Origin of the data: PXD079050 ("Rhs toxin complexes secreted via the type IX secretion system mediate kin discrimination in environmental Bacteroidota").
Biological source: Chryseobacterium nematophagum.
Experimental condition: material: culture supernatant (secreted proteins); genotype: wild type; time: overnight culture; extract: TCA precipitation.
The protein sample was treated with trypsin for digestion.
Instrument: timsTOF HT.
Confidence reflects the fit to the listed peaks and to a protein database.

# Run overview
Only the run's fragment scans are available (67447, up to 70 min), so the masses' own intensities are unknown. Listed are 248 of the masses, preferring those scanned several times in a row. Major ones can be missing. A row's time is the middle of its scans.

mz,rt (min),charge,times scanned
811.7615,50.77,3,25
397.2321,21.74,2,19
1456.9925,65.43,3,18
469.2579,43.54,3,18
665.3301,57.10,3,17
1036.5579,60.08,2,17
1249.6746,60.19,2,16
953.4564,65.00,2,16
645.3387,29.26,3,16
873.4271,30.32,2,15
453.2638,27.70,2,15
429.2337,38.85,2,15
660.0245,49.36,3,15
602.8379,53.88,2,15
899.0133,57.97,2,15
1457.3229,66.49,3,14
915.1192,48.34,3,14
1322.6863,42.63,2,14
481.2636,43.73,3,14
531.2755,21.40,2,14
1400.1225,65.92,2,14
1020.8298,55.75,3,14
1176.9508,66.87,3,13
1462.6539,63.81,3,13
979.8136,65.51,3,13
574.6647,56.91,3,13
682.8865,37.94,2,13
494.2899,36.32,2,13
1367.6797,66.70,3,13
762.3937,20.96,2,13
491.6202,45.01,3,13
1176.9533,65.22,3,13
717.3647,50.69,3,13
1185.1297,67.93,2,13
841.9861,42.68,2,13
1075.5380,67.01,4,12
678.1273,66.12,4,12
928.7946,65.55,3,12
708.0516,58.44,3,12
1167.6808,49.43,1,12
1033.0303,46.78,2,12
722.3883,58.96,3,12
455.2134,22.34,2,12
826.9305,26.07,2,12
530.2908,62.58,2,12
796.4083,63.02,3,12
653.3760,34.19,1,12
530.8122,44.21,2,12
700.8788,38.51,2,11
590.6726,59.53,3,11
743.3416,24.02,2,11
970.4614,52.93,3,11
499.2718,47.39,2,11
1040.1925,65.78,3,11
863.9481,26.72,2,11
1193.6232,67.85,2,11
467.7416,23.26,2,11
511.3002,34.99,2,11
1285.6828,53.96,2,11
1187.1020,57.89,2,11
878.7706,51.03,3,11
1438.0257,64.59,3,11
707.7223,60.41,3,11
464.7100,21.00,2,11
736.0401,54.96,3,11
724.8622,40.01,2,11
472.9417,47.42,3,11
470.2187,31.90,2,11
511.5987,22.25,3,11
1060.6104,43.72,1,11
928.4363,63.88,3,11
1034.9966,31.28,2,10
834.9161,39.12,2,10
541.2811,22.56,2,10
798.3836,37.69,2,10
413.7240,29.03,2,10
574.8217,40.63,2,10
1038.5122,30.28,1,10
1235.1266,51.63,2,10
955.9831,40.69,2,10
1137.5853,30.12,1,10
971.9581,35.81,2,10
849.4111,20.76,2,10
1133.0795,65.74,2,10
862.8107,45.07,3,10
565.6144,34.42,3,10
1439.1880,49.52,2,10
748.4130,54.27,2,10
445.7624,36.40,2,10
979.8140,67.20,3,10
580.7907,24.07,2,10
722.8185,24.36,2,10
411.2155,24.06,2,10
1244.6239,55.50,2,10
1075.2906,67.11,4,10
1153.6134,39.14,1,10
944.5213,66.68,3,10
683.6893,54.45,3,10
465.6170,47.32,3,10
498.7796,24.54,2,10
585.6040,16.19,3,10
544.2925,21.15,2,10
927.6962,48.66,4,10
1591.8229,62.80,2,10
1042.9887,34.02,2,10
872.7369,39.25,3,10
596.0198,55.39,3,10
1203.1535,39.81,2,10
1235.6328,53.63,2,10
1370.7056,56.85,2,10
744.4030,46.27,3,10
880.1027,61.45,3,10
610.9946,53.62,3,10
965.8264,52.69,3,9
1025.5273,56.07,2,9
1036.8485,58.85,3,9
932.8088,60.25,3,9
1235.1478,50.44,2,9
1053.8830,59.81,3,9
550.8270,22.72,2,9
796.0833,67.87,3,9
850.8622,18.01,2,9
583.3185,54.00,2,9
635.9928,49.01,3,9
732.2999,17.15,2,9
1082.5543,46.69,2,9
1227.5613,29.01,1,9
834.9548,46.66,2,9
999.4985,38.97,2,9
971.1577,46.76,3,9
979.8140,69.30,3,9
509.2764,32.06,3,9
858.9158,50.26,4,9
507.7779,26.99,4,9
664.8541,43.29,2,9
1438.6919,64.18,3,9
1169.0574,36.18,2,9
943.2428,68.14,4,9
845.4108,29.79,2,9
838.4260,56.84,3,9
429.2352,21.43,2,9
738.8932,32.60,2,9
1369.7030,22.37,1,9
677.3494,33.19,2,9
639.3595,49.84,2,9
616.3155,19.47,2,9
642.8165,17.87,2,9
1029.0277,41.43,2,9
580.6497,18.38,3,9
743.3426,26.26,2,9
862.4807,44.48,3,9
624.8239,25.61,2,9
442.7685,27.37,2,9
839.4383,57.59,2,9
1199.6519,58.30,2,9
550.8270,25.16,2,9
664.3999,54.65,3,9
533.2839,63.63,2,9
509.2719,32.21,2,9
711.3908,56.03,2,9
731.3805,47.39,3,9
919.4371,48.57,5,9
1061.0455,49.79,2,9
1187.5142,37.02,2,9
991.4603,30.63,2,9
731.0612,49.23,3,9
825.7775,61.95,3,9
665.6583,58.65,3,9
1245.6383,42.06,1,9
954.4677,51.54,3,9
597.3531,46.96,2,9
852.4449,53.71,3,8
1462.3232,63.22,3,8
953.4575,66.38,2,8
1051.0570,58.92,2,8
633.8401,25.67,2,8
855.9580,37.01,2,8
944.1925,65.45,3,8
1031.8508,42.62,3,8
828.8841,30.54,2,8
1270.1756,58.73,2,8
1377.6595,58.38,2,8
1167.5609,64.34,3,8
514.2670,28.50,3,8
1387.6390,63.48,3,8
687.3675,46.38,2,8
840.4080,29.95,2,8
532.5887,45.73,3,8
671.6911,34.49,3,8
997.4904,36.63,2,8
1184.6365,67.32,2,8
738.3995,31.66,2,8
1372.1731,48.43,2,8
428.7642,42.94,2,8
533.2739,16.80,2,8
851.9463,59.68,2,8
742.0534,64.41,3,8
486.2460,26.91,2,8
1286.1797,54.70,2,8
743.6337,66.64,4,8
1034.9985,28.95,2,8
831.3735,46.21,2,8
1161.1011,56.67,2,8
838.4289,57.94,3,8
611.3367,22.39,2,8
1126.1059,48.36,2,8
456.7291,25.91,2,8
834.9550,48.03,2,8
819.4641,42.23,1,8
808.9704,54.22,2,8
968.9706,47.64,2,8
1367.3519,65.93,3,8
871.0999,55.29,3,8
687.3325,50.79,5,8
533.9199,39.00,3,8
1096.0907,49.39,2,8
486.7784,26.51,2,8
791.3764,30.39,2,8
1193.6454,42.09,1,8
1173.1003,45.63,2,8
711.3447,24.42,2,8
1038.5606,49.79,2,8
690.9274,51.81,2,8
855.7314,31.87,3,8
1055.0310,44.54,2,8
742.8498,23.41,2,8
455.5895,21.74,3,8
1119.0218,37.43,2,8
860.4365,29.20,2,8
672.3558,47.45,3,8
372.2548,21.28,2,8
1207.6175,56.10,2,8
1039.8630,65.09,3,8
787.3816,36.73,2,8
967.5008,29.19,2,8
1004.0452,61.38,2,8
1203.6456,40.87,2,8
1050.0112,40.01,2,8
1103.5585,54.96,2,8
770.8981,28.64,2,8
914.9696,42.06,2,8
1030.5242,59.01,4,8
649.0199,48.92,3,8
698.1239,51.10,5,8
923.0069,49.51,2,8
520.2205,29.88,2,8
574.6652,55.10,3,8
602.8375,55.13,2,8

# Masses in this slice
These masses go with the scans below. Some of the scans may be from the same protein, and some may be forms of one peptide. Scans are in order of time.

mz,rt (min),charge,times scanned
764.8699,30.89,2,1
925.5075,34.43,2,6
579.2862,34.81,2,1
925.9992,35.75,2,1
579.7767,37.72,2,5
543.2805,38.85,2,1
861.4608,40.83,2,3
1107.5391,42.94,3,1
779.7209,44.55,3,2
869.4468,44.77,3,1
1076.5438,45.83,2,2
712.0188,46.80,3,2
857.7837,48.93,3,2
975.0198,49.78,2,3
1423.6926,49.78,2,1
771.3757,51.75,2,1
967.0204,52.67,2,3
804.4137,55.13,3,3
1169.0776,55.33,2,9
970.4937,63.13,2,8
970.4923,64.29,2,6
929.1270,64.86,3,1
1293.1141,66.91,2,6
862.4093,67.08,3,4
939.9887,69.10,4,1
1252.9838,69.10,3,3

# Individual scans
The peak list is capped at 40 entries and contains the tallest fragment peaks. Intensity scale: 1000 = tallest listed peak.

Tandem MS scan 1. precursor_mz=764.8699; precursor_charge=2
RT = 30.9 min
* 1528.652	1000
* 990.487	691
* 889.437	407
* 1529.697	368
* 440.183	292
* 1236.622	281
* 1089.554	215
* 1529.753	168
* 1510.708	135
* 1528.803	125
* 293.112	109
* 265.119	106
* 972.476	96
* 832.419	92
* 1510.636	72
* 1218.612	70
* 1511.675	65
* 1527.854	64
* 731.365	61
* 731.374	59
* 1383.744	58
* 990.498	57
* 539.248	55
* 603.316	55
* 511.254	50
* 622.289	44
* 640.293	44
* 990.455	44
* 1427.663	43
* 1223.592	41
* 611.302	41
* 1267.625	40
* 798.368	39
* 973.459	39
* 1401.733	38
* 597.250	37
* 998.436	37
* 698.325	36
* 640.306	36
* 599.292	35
Call: YEFVTGTQNDQVK (confidence 0.99)
From: a variant or close relative of GEVED domain-containing protein (D1632_15945, A0A3M7LAN5)
Fragment ions: 603.32 is y5; 731.37 is y6; 832.42 is y7; 889.44 is y8; 990.49 is y9; 1089.55 is y10; 1236.62 is y11; 293.11 is b2; 440.18 is b3; 539.25 is b4; 640.29 is b5; 798.37 is b7; 972.48 is y9-H2O; 973.46 is y9-NH3; 1218.61 is y11-H2O; 622.29 is b5-H2O; 265.12 is a2; 511.25 is a4

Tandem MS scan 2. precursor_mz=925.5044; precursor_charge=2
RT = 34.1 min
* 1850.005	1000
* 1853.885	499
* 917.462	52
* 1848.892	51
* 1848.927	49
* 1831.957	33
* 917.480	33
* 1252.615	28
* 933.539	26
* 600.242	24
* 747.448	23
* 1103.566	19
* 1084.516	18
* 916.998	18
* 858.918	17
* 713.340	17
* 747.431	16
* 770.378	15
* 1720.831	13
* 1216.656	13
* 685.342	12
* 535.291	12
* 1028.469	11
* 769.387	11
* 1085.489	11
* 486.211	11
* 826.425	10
Call: KGVSYVLSVPVNNTSGTK (confidence 0.60); or anything else (confidence 0.40)
From: GEVED domain-containing protein (D1632_15945, A0A3M7LAN5), if the peptide is right
Fragment ions: 917.46 is y9; 1103.57 is y11; 1216.66 is y12; 535.29 is b5; 747.45 is b7; 933.54 is b9; 917.00 is parent-NH3²⁺; 1850.01 is parent

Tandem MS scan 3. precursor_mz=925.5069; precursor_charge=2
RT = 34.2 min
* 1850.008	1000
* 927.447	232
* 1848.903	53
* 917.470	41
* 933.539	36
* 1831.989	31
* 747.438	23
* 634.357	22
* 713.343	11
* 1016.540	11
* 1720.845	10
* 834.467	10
Call: KGVSYVLSVPVNNTSGTK (confidence 0.60); or anything else (confidence 0.40)
From: GEVED domain-containing protein (D1632_15945, A0A3M7LAN5), if the peptide is right
Fragment ions: 917.47 is y9; 1016.54 is y10; 634.36 is b6; 747.44 is b7; 834.47 is b8; 933.54 is b9; 1850.01 is parent

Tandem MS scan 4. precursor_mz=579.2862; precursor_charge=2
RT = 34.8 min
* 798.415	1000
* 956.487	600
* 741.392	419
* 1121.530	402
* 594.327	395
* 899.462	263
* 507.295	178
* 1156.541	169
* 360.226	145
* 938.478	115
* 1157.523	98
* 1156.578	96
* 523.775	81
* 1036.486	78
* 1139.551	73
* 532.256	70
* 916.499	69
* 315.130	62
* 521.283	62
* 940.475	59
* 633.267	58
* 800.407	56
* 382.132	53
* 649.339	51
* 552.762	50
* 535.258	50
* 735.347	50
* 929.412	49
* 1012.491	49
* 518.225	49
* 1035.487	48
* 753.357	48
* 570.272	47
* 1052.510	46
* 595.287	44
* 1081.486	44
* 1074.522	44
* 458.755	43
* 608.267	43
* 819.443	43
Call: SNGTGFSFGVGK (confidence 0.99)
From: GEVED domain-containing protein (D1632_15945, A0A3M7LAN5)
Fragment ions: 360.23 is y4; 507.30 is y5; 594.33 is y6; 741.39 is y7; 798.42 is y8; 899.46 is y9; 956.49 is y10; 938.48 is y10-H2O; 1052.51 is y11-H2O; 633.27 is b7-H2O

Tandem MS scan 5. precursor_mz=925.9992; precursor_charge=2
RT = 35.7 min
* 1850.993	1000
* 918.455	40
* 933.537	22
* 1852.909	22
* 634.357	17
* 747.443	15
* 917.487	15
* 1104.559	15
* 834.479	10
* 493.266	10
Call: KGVSYVLSVPVNN(deam)TSGTK (confidence 0.55); or KGVSYVLSVPVN(deam)NTSGTK (confidence 0.30); or anything else (confidence 0.15)
The fragments leave the site open.
From: GEVED domain-containing protein (D1632_15945, A0A3M7LAN5)
Fragment ions (best match): 493.27 is y5; 918.46 is y9; 1104.56 is y11; 634.36 is b6; 747.44 is b7; 834.48 is b8; 933.54 is b9; 917.49 is parent-NH3²⁺; 1850.99 is parent

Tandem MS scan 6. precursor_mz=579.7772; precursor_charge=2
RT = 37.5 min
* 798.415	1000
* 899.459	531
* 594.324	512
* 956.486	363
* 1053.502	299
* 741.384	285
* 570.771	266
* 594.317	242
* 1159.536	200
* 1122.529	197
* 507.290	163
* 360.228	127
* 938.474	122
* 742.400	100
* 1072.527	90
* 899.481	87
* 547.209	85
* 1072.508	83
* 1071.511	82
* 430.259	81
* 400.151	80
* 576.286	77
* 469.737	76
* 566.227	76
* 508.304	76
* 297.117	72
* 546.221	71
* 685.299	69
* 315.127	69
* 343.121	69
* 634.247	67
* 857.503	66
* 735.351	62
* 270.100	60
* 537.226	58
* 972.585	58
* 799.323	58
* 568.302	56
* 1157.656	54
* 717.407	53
Compared with scan 4, this peptide measures about 0.98 Da heavier. The peaks in common include that scan's y4, y5, y6, y7, y8, y9 and y10.
Call: SN(deam)GTGFSFGVGK (confidence 0.95)
From: GEVED domain-containing protein (D1632_15945, A0A3M7LAN5)
Fragment ions: 360.23 is y4; 507.29 is y5; 594.32 is y6; 741.38 is y7; 798.42 is y8; 899.46 is y9; 956.49 is y10; 1071.51 is y11; 799.32 is b8; 938.47 is y10-H2O; 469.74 is y10-H2O²⁺; 1053.50 is y11-H2O; 343.12 is b4-H2O; 400.15 is b5-H2O; 547.21 is b6-H2O; 634.25 is b7-H2O; 570.77 is parent-H2O²⁺; 1072.51 is y11 iso1

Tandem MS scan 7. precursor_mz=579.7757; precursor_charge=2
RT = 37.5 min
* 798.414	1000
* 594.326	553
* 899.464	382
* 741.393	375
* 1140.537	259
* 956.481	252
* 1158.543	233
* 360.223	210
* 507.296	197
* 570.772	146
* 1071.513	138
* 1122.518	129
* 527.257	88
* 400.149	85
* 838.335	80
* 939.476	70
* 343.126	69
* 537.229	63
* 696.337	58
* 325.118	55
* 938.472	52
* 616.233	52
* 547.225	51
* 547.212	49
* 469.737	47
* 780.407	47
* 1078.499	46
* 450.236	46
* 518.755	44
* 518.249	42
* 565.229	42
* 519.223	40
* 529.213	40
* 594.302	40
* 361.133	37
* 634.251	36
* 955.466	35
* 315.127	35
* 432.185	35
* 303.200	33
Same precursor as scan 6 and at about the same time. The peaks in common include that scan's y4, y5, y6, y7, y8, y9, y10 and y11.
Call: SN(deam)GTGFSFGVGK (confidence 0.99)
From: GEVED domain-containing protein (D1632_15945, A0A3M7LAN5)
Fragment ions: 303.20 is y3; 360.22 is y4; 507.30 is y5; 594.33 is y6; 741.39 is y7; 798.41 is y8; 899.46 is y9; 450.24 is y9²⁺; 956.48 is y10; 1071.51 is y11; 361.13 is b4; 565.23 is b6; 780.41 is y8-H2O; 938.47 is y10-H2O; 469.74 is y10-H2O²⁺; 527.26 is y11-H2O²⁺; 343.13 is b4-H2O; 400.15 is b5-H2O; 547.21 is b6-H2O; 634.25 is b7-H2O; 838.34 is b9-H2O; 537.23 is a6; 570.77 is parent-H2O²⁺; 1158.54 is parent

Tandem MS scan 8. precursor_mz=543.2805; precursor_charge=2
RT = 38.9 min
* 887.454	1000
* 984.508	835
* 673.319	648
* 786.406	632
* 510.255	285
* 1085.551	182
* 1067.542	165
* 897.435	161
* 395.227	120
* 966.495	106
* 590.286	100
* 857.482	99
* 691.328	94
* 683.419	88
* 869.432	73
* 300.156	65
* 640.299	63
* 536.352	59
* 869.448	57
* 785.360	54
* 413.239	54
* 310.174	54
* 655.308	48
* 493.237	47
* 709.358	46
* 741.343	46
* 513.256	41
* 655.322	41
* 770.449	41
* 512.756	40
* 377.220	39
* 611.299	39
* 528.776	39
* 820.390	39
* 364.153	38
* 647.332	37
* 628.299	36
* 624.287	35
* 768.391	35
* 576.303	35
Call: TPTLYDFTK (confidence 0.99)
From: GEVED domain-containing protein (D1632_15945, A0A3M7LAN5)
Fragment ions: 395.23 is y3; 510.26 is y4; 673.32 is y5; 786.41 is y6; 887.45 is y7; 984.51 is y8; 300.16 is b3; 413.24 is b4; 576.30 is b5; 691.33 is b6; 377.22 is y3-H2O; 493.24 is y4-NH3; 655.31 is y5-H2O; 768.39 is y6-H2O; 869.45 is y7-H2O; 966.50 is y8-H2O; 820.39 is b7-H2O; 1085.55 is parent; 364.15 is int DFT; 590.29 is int PTLYD

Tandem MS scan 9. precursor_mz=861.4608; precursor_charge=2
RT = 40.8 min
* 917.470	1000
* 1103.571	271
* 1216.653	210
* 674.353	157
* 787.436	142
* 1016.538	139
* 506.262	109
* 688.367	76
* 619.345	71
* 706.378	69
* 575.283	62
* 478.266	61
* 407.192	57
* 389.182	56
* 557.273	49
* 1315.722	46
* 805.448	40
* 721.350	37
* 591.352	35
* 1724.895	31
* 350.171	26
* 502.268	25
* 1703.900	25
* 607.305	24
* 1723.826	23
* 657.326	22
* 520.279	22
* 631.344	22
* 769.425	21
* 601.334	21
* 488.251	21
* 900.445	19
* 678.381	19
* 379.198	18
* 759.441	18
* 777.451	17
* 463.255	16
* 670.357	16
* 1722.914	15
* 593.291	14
Call: GVSYVLSVPVNNTSGTK (confidence 0.90)
From: GEVED domain-containing protein (D1632_15945, A0A3M7LAN5)
Fragment ions: 607.31 is y6; 721.35 is y7; 917.47 is y9; 1016.54 is y10; 1103.57 is y11; 1216.65 is y12; 1315.72 is y13; 407.19 is b4; 506.26 is b5; 619.35 is b6; 706.38 is b7; 805.45 is b8; 900.45 is y9-NH3; 389.18 is b4-H2O; 488.25 is b5-H2O; 601.33 is b6-H2O; 688.37 is b7-H2O; 787.44 is b8-H2O; 379.20 is a4; 478.27 is a5; 591.35 is a6; 678.38 is a7; 777.45 is a8; 350.17 is int VSY; 463.26 is int SYVL

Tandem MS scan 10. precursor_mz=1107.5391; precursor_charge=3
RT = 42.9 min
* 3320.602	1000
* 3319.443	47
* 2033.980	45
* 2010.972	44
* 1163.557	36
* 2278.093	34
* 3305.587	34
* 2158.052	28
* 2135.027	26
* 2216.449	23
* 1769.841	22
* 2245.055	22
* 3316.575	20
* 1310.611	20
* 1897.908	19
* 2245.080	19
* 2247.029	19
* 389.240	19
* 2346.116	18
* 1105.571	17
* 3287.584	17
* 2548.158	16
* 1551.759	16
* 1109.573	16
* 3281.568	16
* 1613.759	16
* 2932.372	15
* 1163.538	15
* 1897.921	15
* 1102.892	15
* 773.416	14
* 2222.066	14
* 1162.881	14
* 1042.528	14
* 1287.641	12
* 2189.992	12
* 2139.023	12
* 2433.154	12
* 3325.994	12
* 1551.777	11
Call: KYTVSSYNVGSTPNDGVQIFSTSDGNNVEIK (confidence 0.90)
From: a variant or close relative of GEVED domain-containing protein (D1632_15945, A0A3M7LAN5)
Fragment ions: 389.24 is y3; 773.42 is y7; 1163.56 is y11; 1310.61 is y12; 1551.76 is y14; 2033.98 is y19; 2135.03 is y20; 2222.07 is y21; 1042.53 is b9; 1287.64 is b12; 1613.76 is b15; 1769.84 is b17; 1897.91 is b18; 2010.97 is b19; 2158.05 is b20; 2245.08 is b21; 2346.12 is b22; 2433.15 is b23; 2548.16 is b24; 2932.37 is b28; 3320.60 is parent

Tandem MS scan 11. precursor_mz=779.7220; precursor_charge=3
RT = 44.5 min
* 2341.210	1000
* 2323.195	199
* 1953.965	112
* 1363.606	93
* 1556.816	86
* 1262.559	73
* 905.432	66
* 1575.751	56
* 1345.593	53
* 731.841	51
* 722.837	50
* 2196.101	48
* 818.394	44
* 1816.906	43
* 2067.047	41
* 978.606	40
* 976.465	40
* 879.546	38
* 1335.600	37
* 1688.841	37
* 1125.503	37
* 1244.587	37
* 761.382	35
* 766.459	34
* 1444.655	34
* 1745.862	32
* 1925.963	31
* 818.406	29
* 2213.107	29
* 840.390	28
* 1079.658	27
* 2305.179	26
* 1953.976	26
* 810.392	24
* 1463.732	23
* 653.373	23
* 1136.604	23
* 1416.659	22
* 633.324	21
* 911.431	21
Call: LSNQNLQDFTTVASGGATLDER (confidence 0.60); or anything else (confidence 0.40)
From: GEVED domain-containing protein (D1632_15945, A0A3M7LAN5), if the peptide is right
Fragment ions: 633.32 is y5; 761.38 is y7; 818.41 is y8; 905.43 is y9; 976.47 is y10; 1244.59 is b11-H2O

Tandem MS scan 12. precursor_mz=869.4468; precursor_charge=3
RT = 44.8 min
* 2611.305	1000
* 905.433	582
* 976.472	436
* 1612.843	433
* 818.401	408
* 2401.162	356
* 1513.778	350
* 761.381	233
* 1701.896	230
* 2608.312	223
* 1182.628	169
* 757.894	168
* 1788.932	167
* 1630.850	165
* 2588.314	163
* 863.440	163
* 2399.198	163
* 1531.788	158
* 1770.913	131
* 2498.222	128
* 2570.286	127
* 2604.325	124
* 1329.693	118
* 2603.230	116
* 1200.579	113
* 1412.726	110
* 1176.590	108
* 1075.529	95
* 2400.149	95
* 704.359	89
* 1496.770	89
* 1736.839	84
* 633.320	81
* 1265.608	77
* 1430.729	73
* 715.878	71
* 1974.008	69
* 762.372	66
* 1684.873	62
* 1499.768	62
Call: LRLSNQNLQDFTTVASGGATLDER (confidence 0.90)
From: GEVED domain-containing protein (D1632_15945, A0A3M7LAN5)
Fragment ions: 633.32 is y5; 704.36 is y6; 761.38 is y7; 818.40 is y8; 905.43 is y9; 976.47 is y10; 1075.53 is y11; 1176.59 is y12; 1182.63 is b10; 1329.69 is b11; 1430.73 is b12; 715.88 is b12²⁺; 1531.79 is b13; 1630.85 is b14; 1701.90 is b15; 1788.93 is b16; 1974.01 is b19; 1412.73 is b12-H2O; 1513.78 is b13-H2O; 757.89 is b13-NH3²⁺; 1612.84 is b14-H2O; 1684.87 is b15-NH3; 1770.91 is b16-H2O; 863.44 is parent-H2O³⁺

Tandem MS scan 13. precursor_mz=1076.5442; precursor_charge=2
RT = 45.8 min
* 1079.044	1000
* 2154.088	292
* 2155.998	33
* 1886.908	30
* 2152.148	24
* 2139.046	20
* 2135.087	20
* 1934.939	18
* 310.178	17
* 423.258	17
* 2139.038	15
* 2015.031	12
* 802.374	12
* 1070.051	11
Call: HKPESTLFLGNAFDTEFAK (confidence 0.60); or anything else (confidence 0.40)
From: a variant or close relative of GEVED domain-containing protein (D1632_15945, A0A3M7LAN5), if the peptide is right
Fragment ions: 1886.91 is y17; 2015.03 is y18; 1934.94 is b17

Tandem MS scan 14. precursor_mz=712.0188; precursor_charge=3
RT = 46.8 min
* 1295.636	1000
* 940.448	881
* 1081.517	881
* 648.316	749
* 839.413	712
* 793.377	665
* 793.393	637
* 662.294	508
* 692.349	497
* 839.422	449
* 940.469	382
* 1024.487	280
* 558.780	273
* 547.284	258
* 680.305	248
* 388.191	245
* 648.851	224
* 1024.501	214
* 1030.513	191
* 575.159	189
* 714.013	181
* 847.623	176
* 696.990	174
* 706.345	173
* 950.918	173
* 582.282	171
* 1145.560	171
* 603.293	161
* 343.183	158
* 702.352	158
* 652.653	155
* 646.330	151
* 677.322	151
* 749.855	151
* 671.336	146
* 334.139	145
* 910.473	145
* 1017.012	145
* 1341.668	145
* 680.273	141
Call: HQPESTLFLGNAFDTEISK (confidence 0.90)
From: a variant or close relative of GEVED domain-containing protein (D1632_15945, A0A3M7LAN5)
Fragment ions: 692.35 is y6; 839.41 is y7; 1024.50 is y9; 1081.52 is y10; 1341.67 is y12; 671.34 is y12²⁺; 680.31 is b6; 793.38 is b7; 940.45 is b8; 1295.64 is b12; 648.32 is b12²⁺; 662.29 is b6-H2O; 388.19 is b7-H2O²⁺; 706.35 is parent-NH3³⁺; 334.14 is int AFD

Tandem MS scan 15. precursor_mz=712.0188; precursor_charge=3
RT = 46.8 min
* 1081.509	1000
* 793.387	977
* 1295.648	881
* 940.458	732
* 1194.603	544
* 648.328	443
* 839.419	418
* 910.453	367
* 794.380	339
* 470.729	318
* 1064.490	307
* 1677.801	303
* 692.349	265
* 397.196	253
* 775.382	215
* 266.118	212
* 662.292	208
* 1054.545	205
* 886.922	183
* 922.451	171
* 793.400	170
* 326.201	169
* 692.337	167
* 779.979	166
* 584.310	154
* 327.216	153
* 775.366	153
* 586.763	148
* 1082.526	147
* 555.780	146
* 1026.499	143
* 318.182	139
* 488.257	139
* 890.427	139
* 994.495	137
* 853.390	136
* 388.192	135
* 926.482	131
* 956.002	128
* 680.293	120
Same precursor as scan 14 and at about the same time. Shared peaks include scan 14's b6, b7, b8, b12, b12²⁺, y6, y7 and y10.
Call: HQPESTLFLGNAFDTEISK (confidence 0.90)
From: a variant or close relative of GEVED domain-containing protein (D1632_15945, A0A3M7LAN5)
Fragment ions: 692.35 is y6; 839.42 is y7; 910.45 is y8; 1081.51 is y10; 1194.60 is y11; 680.29 is b6; 793.39 is b7; 397.20 is b7²⁺; 940.46 is b8; 470.73 is b8²⁺; 555.78 is b10²⁺; 1295.65 is b12; 648.33 is b12²⁺; 1064.49 is y10-NH3; 662.29 is b6-H2O; 775.37 is b7-H2O; 388.19 is b7-H2O²⁺; 922.45 is b8-H2O; 318.18 is int FLG

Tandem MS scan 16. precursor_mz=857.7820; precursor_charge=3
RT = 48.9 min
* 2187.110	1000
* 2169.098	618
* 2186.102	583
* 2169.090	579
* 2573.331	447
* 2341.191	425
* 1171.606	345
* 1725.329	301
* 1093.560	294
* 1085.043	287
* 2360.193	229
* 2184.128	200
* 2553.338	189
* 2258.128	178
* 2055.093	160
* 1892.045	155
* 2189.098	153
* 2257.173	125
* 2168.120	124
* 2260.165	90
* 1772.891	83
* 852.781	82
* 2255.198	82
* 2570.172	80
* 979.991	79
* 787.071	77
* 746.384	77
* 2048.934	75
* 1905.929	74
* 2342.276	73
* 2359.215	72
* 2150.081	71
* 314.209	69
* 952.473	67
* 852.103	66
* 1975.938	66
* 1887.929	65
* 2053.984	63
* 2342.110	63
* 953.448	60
Call: TGASAEYETTVRPFNTNIM(ox)LVLK (confidence 0.60); or anything else (confidence 0.40)
From: GEVED domain-containing protein (D1632_15945, A0A3M7LAN5), if the peptide is right
Fragment ions: 1892.05 is y16; 2055.09 is y17; 2184.13 is y18; 2255.20 is y19; 1171.61 is y20²⁺; 852.10 is parent-NH3³⁺

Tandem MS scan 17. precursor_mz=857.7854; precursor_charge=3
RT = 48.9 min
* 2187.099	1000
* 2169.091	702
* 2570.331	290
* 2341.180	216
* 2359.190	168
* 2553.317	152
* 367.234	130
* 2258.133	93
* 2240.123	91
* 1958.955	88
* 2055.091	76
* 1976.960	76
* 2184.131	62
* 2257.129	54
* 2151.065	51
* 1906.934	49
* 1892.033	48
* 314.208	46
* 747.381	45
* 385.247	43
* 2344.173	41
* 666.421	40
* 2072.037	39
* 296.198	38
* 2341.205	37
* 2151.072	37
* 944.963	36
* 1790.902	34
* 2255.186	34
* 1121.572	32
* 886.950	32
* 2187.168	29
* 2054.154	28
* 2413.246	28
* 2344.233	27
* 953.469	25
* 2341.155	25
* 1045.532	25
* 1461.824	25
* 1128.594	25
Call: TGASAEYETTVRPFNTNIM(ox)LVLK (confidence 0.90)
From: GEVED domain-containing protein (D1632_15945, A0A3M7LAN5)
Fragment ions: 1461.82 is y12; 1892.03 is y16; 2055.09 is y17; 2184.13 is y18; 2255.19 is y19; 2413.25 is y21
Likely interfering peptide: LVTAPLANGTFNTQDLTLFKDYK, 3+, precursor 857.46. Ions: 314.21 is b3; 385.25 is b4; 666.42 is b7; 1790.90 is y15

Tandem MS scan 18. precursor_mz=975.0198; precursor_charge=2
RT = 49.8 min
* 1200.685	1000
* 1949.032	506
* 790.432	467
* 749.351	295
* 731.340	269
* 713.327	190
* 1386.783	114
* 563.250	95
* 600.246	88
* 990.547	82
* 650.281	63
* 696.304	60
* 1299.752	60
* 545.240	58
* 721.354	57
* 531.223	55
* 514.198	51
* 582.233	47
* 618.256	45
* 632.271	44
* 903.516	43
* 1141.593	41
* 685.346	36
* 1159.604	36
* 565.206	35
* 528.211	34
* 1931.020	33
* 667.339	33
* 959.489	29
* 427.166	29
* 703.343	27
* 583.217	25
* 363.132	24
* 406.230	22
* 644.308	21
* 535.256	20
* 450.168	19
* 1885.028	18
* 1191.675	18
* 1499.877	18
Call: GM(ox)ASSISVPISIPSSLTGTK (confidence 0.90)
From: GEVED domain-containing protein (D1632_15945, A0A3M7LAN5)
Fragment ions: 406.23 is y4; 790.43 is y8; 903.52 is y9; 990.55 is y10; 1200.69 is y12; 1299.75 is y13; 1386.78 is y14; 1499.88 is y15; 363.13 is b4; 450.17 is b5; 563.25 is b6; 650.28 is b7; 749.35 is b8; 959.49 is b10; 1159.60 is b12; 545.24 is b6-H2O; 632.27 is b7-H2O; 731.34 is b8-H2O; 1141.59 is b12-H2O; 535.26 is a6; 721.35 is a8; 1949.03 is parent

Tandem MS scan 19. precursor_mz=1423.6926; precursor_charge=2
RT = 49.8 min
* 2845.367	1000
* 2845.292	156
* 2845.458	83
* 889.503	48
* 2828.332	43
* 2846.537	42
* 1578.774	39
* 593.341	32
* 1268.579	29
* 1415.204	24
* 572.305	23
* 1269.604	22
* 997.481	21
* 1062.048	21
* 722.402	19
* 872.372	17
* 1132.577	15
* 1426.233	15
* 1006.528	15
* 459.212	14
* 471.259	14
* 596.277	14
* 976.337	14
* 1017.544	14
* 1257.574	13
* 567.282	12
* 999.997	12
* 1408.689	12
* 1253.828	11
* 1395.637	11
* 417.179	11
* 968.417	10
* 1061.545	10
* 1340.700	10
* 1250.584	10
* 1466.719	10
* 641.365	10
Call: LATNTAYDFGDVPVSYDQPAGALYAAR (confidence 0.90)
From: a variant or close relative of GEVED domain-containing protein (D1632_15945, A0A3M7LAN5)
Fragment ions: 593.34 is y5; 889.50 is y9; 1017.54 is y10; 1132.58 is y11; 1578.77 is y15; 572.31 is b6; 997.48 is b9; 1268.58 is b12; 1250.58 is b12-H2O

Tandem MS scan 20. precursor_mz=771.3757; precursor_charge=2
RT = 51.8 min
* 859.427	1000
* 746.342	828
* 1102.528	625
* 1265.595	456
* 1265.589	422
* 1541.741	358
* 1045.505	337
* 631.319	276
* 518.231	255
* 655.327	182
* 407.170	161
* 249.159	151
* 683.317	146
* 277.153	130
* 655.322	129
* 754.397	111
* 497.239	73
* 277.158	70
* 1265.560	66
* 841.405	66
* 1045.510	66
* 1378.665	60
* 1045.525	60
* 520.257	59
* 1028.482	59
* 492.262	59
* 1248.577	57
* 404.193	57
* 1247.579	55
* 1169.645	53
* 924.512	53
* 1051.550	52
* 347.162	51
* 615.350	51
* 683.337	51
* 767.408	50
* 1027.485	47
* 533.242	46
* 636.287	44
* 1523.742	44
Call: YLYGWLDLNGDGR (confidence 0.70); or YLYGWIDLNGDGR (confidence 0.30)
The I/L forms fit the peaks equally well.
From: GEVED domain-containing protein (D1632_15945, A0A3M7LAN5)
Fragment ions (best match): 518.23 is y5; 631.32 is y6; 746.34 is y7; 859.43 is y8; 1045.51 is y9; 1102.53 is y10; 1265.59 is y11; 1378.67 is y12; 277.15 is b2; 497.24 is b4; 683.32 is b5; 1027.49 is y9-H2O; 1028.48 is y9-NH3; 1247.58 is y11-H2O; 249.16 is a2; 655.32 is a5; 1541.74 is parent; 407.17 is int YGW; 520.26 is int LYGW; 1248.58 is y11-H2O iso1

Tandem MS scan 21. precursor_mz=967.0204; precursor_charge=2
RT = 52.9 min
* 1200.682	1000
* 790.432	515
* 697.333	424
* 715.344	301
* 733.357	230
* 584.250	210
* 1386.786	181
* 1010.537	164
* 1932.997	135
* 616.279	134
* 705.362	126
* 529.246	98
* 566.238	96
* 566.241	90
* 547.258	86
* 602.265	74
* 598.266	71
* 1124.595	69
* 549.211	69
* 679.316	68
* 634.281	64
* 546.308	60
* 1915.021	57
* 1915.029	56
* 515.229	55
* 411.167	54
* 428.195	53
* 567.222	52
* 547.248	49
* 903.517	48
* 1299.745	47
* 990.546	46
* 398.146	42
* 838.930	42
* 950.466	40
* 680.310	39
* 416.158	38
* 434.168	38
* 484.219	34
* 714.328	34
Relative to scan 18, this peptide measures about 16.00 Da lighter. Recurring here: that scan's y8, y9, y10, y12, y13 and y14. Moved by the same mass: that scan's b5 to 434.17, b6 to 547.26, b7 to 634.28, b8 to 733.36.
Call: GMASSISVPISIPSSLTGTK (confidence 0.90)
From: GEVED domain-containing protein (D1632_15945, A0A3M7LAN5)
Fragment ions: 790.43 is y8; 903.52 is y9; 990.55 is y10; 1200.68 is y12; 1299.75 is y13; 1386.79 is y14; 434.17 is b5; 547.26 is b6; 634.28 is b7; 733.36 is b8; 416.16 is b5-H2O; 529.25 is b6-H2O; 616.28 is b7-H2O; 715.34 is b8-H2O; 705.36 is a8

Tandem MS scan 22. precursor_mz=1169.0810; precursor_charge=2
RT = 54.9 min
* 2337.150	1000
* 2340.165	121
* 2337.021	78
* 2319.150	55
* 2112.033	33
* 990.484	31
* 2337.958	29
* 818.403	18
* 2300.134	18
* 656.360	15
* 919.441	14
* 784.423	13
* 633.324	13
Call: LSNLDLQDFTTVATGGATLDER (confidence 0.90)
From: GEVED domain-containing protein (D1632_15945, A0A3M7LAN5)
Fragment ions: 633.32 is y5; 818.40 is y8; 919.44 is y9; 990.48 is y10; 656.36 is b6; 784.42 is b7; 2337.15 is parent

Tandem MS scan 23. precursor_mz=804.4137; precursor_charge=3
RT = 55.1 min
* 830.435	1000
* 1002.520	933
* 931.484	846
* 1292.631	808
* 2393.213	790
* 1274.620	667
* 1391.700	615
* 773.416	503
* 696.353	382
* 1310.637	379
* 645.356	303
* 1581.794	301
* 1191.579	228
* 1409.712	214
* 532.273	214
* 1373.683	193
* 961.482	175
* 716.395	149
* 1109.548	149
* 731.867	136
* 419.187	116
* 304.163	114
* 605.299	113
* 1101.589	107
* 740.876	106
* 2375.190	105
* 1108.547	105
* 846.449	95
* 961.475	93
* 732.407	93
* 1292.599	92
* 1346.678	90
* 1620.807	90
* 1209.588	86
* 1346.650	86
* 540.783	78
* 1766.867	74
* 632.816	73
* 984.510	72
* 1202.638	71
Call: LSDRFLNDFTTVATGGAILDER (confidence 0.99)
From: GEVED domain-containing protein (D1632_15945, A0A3M7LAN5)
Fragment ions: 304.16 is y2; 419.19 is y3; 532.27 is y4; 645.36 is y5; 716.40 is y6; 773.42 is y7; 830.44 is y8; 931.48 is y9; 1002.52 is y10; 1101.59 is y11; 1202.64 is y12; 732.41 is b6; 846.45 is b7; 961.48 is b8; 1108.55 is b9; 1209.59 is b10; 605.30 is b10²⁺; 1310.64 is b11; 1409.71 is b12; 740.88 is b13²⁺; 1581.79 is b14; 1766.87 is b17; 984.51 is y10-H2O; 961.48 is y18-H2O²⁺; 1191.58 is b10-H2O; 1292.63 is b11-H2O; 1391.70 is b12-H2O; 696.35 is b12-H2O²⁺; 731.87 is b13-H2O²⁺; 1620.81 is b15-H2O

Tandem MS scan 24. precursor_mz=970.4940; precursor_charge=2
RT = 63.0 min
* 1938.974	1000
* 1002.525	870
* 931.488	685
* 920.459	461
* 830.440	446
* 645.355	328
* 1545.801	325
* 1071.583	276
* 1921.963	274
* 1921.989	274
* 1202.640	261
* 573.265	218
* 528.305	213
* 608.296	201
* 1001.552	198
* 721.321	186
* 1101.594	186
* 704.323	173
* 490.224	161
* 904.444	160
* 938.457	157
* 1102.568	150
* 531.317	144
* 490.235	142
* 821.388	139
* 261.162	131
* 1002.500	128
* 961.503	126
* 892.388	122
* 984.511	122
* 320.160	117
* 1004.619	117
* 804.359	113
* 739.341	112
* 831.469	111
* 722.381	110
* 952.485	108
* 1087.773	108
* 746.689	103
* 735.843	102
Against scan 23, this peptide measures about 471.25 Da lighter. Recurring here: that scan's y5, y8, y9, y10, y11 and y12. Shifted by that mass: scan 23's b6 to 261.16 (b2 here), b8 to 490.24 (b4 here), b12 to 938.46 (b8 here).
Call: FLNDFTTVATGGAILDER (confidence 0.90)
From: GEVED domain-containing protein (D1632_15945, A0A3M7LAN5)
Fragment ions: 645.36 is y5; 830.44 is y8; 931.49 is y9; 1002.53 is y10; 1101.59 is y11; 1202.64 is y12; 261.16 is b2; 490.24 is b4; 938.46 is b8; 984.51 is y10-H2O; 721.32 is b6-NH3; 821.39 is b7-H2O; 920.46 is b8-H2O

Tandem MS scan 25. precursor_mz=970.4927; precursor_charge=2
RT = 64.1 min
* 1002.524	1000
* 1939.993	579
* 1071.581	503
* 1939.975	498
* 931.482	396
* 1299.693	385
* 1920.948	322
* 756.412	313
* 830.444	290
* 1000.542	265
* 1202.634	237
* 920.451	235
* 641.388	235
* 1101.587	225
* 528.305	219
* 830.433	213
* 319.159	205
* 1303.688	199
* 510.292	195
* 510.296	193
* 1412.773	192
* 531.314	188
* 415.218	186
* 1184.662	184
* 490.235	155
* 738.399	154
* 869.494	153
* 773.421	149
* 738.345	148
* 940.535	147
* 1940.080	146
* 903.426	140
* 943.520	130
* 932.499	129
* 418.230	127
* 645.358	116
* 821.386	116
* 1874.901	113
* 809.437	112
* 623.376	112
Same precursor as scan 24. The peaks in common include scan 24's b4, y5, y8, y9, y10, y11 and y12.
Call: FLNDFTTVATGGAILDER (confidence 0.99)
From: GEVED domain-containing protein (D1632_15945, A0A3M7LAN5)
Fragment ions: 645.36 is y5; 773.42 is y7; 830.43 is y8; 931.48 is y9; 1002.52 is y10; 1101.59 is y11; 1202.63 is y12; 1303.69 is y13; 490.24 is b4; 738.35 is b6; 821.39 is b7-H2O; 920.45 is b8-H2O; 1939.98 is parent

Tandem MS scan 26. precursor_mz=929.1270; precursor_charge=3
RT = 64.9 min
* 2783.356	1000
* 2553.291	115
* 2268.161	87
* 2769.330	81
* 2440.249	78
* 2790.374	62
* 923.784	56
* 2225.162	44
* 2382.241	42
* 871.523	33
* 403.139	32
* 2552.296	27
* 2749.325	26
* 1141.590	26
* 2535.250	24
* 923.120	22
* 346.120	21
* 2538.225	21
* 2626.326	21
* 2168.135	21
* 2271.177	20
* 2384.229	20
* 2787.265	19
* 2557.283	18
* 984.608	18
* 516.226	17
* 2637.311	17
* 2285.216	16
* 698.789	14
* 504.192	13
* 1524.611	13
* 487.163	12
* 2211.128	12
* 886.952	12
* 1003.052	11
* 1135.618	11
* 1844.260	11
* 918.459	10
Call: C(cam)ANGTGGYC(cam)DNLLEYLLPDKLLGTK (confidence 0.90)
From: a variant or close relative of GEVED domain-containing protein (D1632_15945, A0A3M7LAN5)
Fragment ions: 871.52 is y8; 984.61 is y9; 1003.05 is y17²⁺; 2168.14 is y18; 2225.16 is y19; 1141.59 is y20²⁺; 2440.25 is y22; 346.12 is b3; 403.14 is b4; 504.19 is b5; 2538.23 is b23; 487.16 is b5-NH3; 923.12 is parent-H2O³⁺

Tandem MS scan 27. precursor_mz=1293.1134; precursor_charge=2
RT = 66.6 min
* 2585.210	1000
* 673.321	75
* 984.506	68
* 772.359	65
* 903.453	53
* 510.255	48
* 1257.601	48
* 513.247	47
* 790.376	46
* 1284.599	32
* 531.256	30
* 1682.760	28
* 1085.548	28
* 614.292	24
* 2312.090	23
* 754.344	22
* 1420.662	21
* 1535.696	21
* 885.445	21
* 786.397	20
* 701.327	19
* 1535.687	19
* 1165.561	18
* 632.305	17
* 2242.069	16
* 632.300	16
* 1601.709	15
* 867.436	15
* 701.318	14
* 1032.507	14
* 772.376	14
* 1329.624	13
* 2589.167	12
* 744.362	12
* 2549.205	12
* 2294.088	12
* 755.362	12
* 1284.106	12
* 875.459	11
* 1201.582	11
Compared with scan 8, the neutral mass is about 1499.67 Da heavier. The peaks in common include that scan's y4, y5, y6 and y8.
Call: SWASVTSAIFDYGDTPTLYDFTK (confidence 0.99)
From: GEVED domain-containing protein (D1632_15945, A0A3M7LAN5)
Fragment ions: 510.26 is y4; 673.32 is y5; 786.40 is y6; 984.51 is y8; 1085.55 is y9; 1257.60 is y11; 1420.66 is y12; 1535.69 is y13; 1682.76 is y14; 2312.09 is y21; 531.26 is b5; 632.31 is b6; 790.38 is b8; 903.45 is b9; 1165.56 is b11; 1601.71 is b15; 2294.09 is y21-H2O; 513.25 is b5-H2O; 614.29 is b6-H2O; 701.33 is b7-H2O; 772.36 is b8-H2O; 885.45 is b9-H2O; 1032.51 is b10-H2O; 875.46 is a9; 1284.11 is parent-H2O²⁺; 1284.60 is parent-NH3²⁺; 2585.21 is parent

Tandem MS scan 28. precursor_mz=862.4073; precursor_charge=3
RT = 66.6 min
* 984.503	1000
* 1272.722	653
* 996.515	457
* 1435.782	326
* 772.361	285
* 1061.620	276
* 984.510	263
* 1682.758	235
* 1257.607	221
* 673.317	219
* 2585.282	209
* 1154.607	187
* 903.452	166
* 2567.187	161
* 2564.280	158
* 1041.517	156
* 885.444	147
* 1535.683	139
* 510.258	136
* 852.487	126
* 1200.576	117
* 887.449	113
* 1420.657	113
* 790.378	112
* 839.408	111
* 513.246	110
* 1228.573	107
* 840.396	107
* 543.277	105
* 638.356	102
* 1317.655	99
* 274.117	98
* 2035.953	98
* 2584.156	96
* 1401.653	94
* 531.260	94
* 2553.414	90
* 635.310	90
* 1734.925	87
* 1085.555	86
The same neutral mass as scan 27, in a different charge state and at about the same time. Recurring here: that scan's y4, y5, y8, y9, y11, y12, y13 and y14.
Call: SWASVTSAIFDYGDTPTLYDFTK (confidence 0.99)
From: GEVED domain-containing protein (D1632_15945, A0A3M7LAN5)
Fragment ions: 510.26 is y4; 673.32 is y5; 887.45 is y7; 984.50 is y8; 1085.56 is y9; 543.28 is y9²⁺; 1200.58 is y10; 1257.61 is y11; 1420.66 is y12; 1535.68 is y13; 1682.76 is y14; 274.12 is b2; 531.26 is b5; 790.38 is b8; 903.45 is b9; 513.25 is b5-H2O; 772.36 is b8-H2O; 885.44 is b9-H2O

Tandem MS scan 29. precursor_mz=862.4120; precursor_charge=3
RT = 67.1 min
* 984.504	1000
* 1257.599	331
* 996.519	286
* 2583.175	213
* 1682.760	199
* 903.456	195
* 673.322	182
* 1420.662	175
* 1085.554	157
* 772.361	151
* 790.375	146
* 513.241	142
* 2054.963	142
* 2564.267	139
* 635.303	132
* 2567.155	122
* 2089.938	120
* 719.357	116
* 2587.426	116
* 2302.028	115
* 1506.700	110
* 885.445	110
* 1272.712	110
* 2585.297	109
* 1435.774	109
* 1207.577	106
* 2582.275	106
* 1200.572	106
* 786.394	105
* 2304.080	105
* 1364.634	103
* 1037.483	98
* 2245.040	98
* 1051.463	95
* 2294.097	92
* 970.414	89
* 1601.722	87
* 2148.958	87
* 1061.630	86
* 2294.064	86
The same neutral mass as scan 27, at another charge and at about the same time. Recurring here: scan 27's b9, b15, y5, y8, y9, y11, y12 and y14.
Call: SWASVTSAIFDYGDTPTLYDFTK (confidence 0.90)
From: GEVED domain-containing protein (D1632_15945, A0A3M7LAN5)
Fragment ions: 673.32 is y5; 984.50 is y8; 1085.55 is y9; 1200.57 is y10; 1257.60 is y11; 1420.66 is y12; 1682.76 is y14; 2054.96 is y18; 790.38 is b8; 903.46 is b9; 1601.72 is b15; 2294.10 is y21-H2O; 513.24 is b5-H2O; 772.36 is b8-H2O; 885.45 is b9-H2O

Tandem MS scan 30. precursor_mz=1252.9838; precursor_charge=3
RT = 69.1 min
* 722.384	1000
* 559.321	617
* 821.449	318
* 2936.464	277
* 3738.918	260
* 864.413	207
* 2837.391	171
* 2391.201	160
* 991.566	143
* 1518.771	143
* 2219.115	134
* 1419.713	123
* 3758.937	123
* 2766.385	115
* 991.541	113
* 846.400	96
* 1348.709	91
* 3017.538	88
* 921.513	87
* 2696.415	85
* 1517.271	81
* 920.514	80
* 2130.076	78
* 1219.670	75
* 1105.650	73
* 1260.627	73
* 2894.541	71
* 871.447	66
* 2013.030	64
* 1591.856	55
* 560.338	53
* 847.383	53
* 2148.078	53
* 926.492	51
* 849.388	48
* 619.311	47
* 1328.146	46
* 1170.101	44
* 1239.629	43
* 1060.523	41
Call: YVELNSSAPVSILQEIYGTTATAQDIAVVYPSSLR isolated at M+1 (confidence 0.90)
From: GEVED domain-containing protein (D1632_15945, A0A3M7LAN5)
Fragment ions: 559.32 is y5; 722.38 is y6; 821.45 is y7; 920.51 is y8; 991.57 is y9; 1219.67 is y11; 2013.03 is y19; 2696.42 is y25; 1348.71 is y25²⁺; 619.31 is b5; 864.41 is b8; 1060.52 is b10; 1260.63 is b12; 1239.63 is y23-H2O²⁺; 1517.27 is y29-NH3²⁺; 846.40 is b8-H2O; 847.38 is b8-NH3; 2148.08 is b20-H2O; 2219.12 is b21-H2O; 2391.20 is b23-H2O; 3017.54 is b29-NH3; 921.51 is y8 iso1

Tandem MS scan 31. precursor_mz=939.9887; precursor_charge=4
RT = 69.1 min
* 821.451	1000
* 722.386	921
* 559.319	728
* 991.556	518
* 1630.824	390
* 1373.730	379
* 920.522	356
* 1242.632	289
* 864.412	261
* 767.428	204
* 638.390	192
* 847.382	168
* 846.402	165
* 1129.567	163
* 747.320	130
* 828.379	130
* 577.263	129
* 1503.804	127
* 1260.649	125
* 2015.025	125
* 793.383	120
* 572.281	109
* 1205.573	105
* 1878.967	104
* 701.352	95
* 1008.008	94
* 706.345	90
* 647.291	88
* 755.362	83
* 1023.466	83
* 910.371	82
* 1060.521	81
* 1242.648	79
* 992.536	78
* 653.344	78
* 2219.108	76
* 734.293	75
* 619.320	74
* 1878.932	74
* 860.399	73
Call: YVELNSSAPVSILQEIYGTTATAQDIAVVYPSSLR isolated at M+1 (confidence 0.90)
From: GEVED domain-containing protein (D1632_15945, A0A3M7LAN5)
Fragment ions: 559.32 is y5; 722.39 is y6; 821.45 is y7; 920.52 is y8; 991.56 is y9; 619.32 is b5; 706.35 is b6; 793.38 is b7; 864.41 is b8; 1060.52 is b10; 1260.65 is b12; 1373.73 is b13; 1630.82 is b15; 846.40 is b8-H2O; 847.38 is b8-NH3; 1129.57 is b11-H2O; 1242.63 is b12-H2O; 2219.11 is b21-H2O; 638.39 is int PVSILQ

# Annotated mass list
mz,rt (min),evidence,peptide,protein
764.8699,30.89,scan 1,YEFVTGTQNDQVK,a variant or close relative of GEVED domain-containing protein (A0A3M7LAN5)
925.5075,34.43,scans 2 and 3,KGVSYVLSVPVNNTSGTK (uncertain),"GEVED domain-containing protein (A0A3M7LAN5), if the peptide is right"
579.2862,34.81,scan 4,SNGTGFSFGVGK,GEVED domain-containing protein (A0A3M7LAN5)
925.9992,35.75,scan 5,KGVSYVLSVPVNN(deam)TSGTK (site uncertain),GEVED domain-containing protein (A0A3M7LAN5)
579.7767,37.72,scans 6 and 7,SN(deam)GTGFSFGVGK,GEVED domain-containing protein (A0A3M7LAN5)
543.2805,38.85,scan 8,TPTLYDFTK,GEVED domain-containing protein (A0A3M7LAN5)
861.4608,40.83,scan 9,GVSYVLSVPVNNTSGTK,GEVED domain-containing protein (A0A3M7LAN5)
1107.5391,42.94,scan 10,KYTVSSYNVGSTPNDGVQIFSTSDGNNVEIK,a variant or close relative of GEVED domain-containing protein (A0A3M7LAN5)
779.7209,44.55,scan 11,LSNQNLQDFTTVASGGATLDER (uncertain),"GEVED domain-containing protein (A0A3M7LAN5), if the peptide is right"
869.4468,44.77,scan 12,LRLSNQNLQDFTTVASGGATLDER,GEVED domain-containing protein (A0A3M7LAN5)
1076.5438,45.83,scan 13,HKPESTLFLGNAFDTEFAK (uncertain),"a variant or close relative of GEVED domain-containing protein (A0A3M7LAN5), if the peptide is right"
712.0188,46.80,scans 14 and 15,HQPESTLFLGNAFDTEISK,a variant or close relative of GEVED domain-containing protein (A0A3M7LAN5)
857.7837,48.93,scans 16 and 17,TGASAEYETTVRPFNTNIM(ox)LVLK,GEVED domain-containing protein (A0A3M7LAN5)
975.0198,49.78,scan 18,GM(ox)ASSISVPISIPSSLTGTK,GEVED domain-containing protein (A0A3M7LAN5)
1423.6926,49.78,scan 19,LATNTAYDFGDVPVSYDQPAGALYAAR,a variant or close relative of GEVED domain-containing protein (A0A3M7LAN5)
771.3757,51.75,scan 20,YLYGWLDLNGDGR (I or L uncertain),GEVED domain-containing protein (A0A3M7LAN5)
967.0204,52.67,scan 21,GMASSISVPISIPSSLTGTK,GEVED domain-containing protein (A0A3M7LAN5)
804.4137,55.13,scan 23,LSDRFLNDFTTVATGGAILDER,GEVED domain-containing protein (A0A3M7LAN5)
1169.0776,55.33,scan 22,LSNLDLQDFTTVATGGATLDER,GEVED domain-containing protein (A0A3M7LAN5)
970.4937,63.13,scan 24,FLNDFTTVATGGAILDER,GEVED domain-containing protein (A0A3M7LAN5)
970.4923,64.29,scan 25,FLNDFTTVATGGAILDER,GEVED domain-containing protein (A0A3M7LAN5)
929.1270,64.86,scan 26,C(cam)ANGTGGYC(cam)DNLLEYLLPDKLLGTK,a variant or close relative of GEVED domain-containing protein (A0A3M7LAN5)
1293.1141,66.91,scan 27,SWASVTSAIFDYGDTPTLYDFTK,GEVED domain-containing protein (A0A3M7LAN5)
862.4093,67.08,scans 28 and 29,SWASVTSAIFDYGDTPTLYDFTK,GEVED domain-containing protein (A0A3M7LAN5)
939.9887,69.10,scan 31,YVELNSSAPVSILQEIYGTTATAQDIAVVYPSSLR isolated at M+1,GEVED domain-containing protein (A0A3M7LAN5)
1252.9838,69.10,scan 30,YVELNSSAPVSILQEIYGTTATAQDIAVVYPSSLR isolated at M+1,GEVED domain-containing protein (A0A3M7LAN5)

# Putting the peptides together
- Scans 1, 4, 5, 6, 7, 8, 9, 10, 12, 14, 15, 17, 18, 19, 20, 21, 22, 23, 24, 25, 26, 27, 28, 29, 30 and 31: 18 peptides of GEVED domain-containing protein (D1632_15945, A0A3M7LAN5) or of its close relatives. Scans 2, 3, 11, 13 and 16 may belong here too.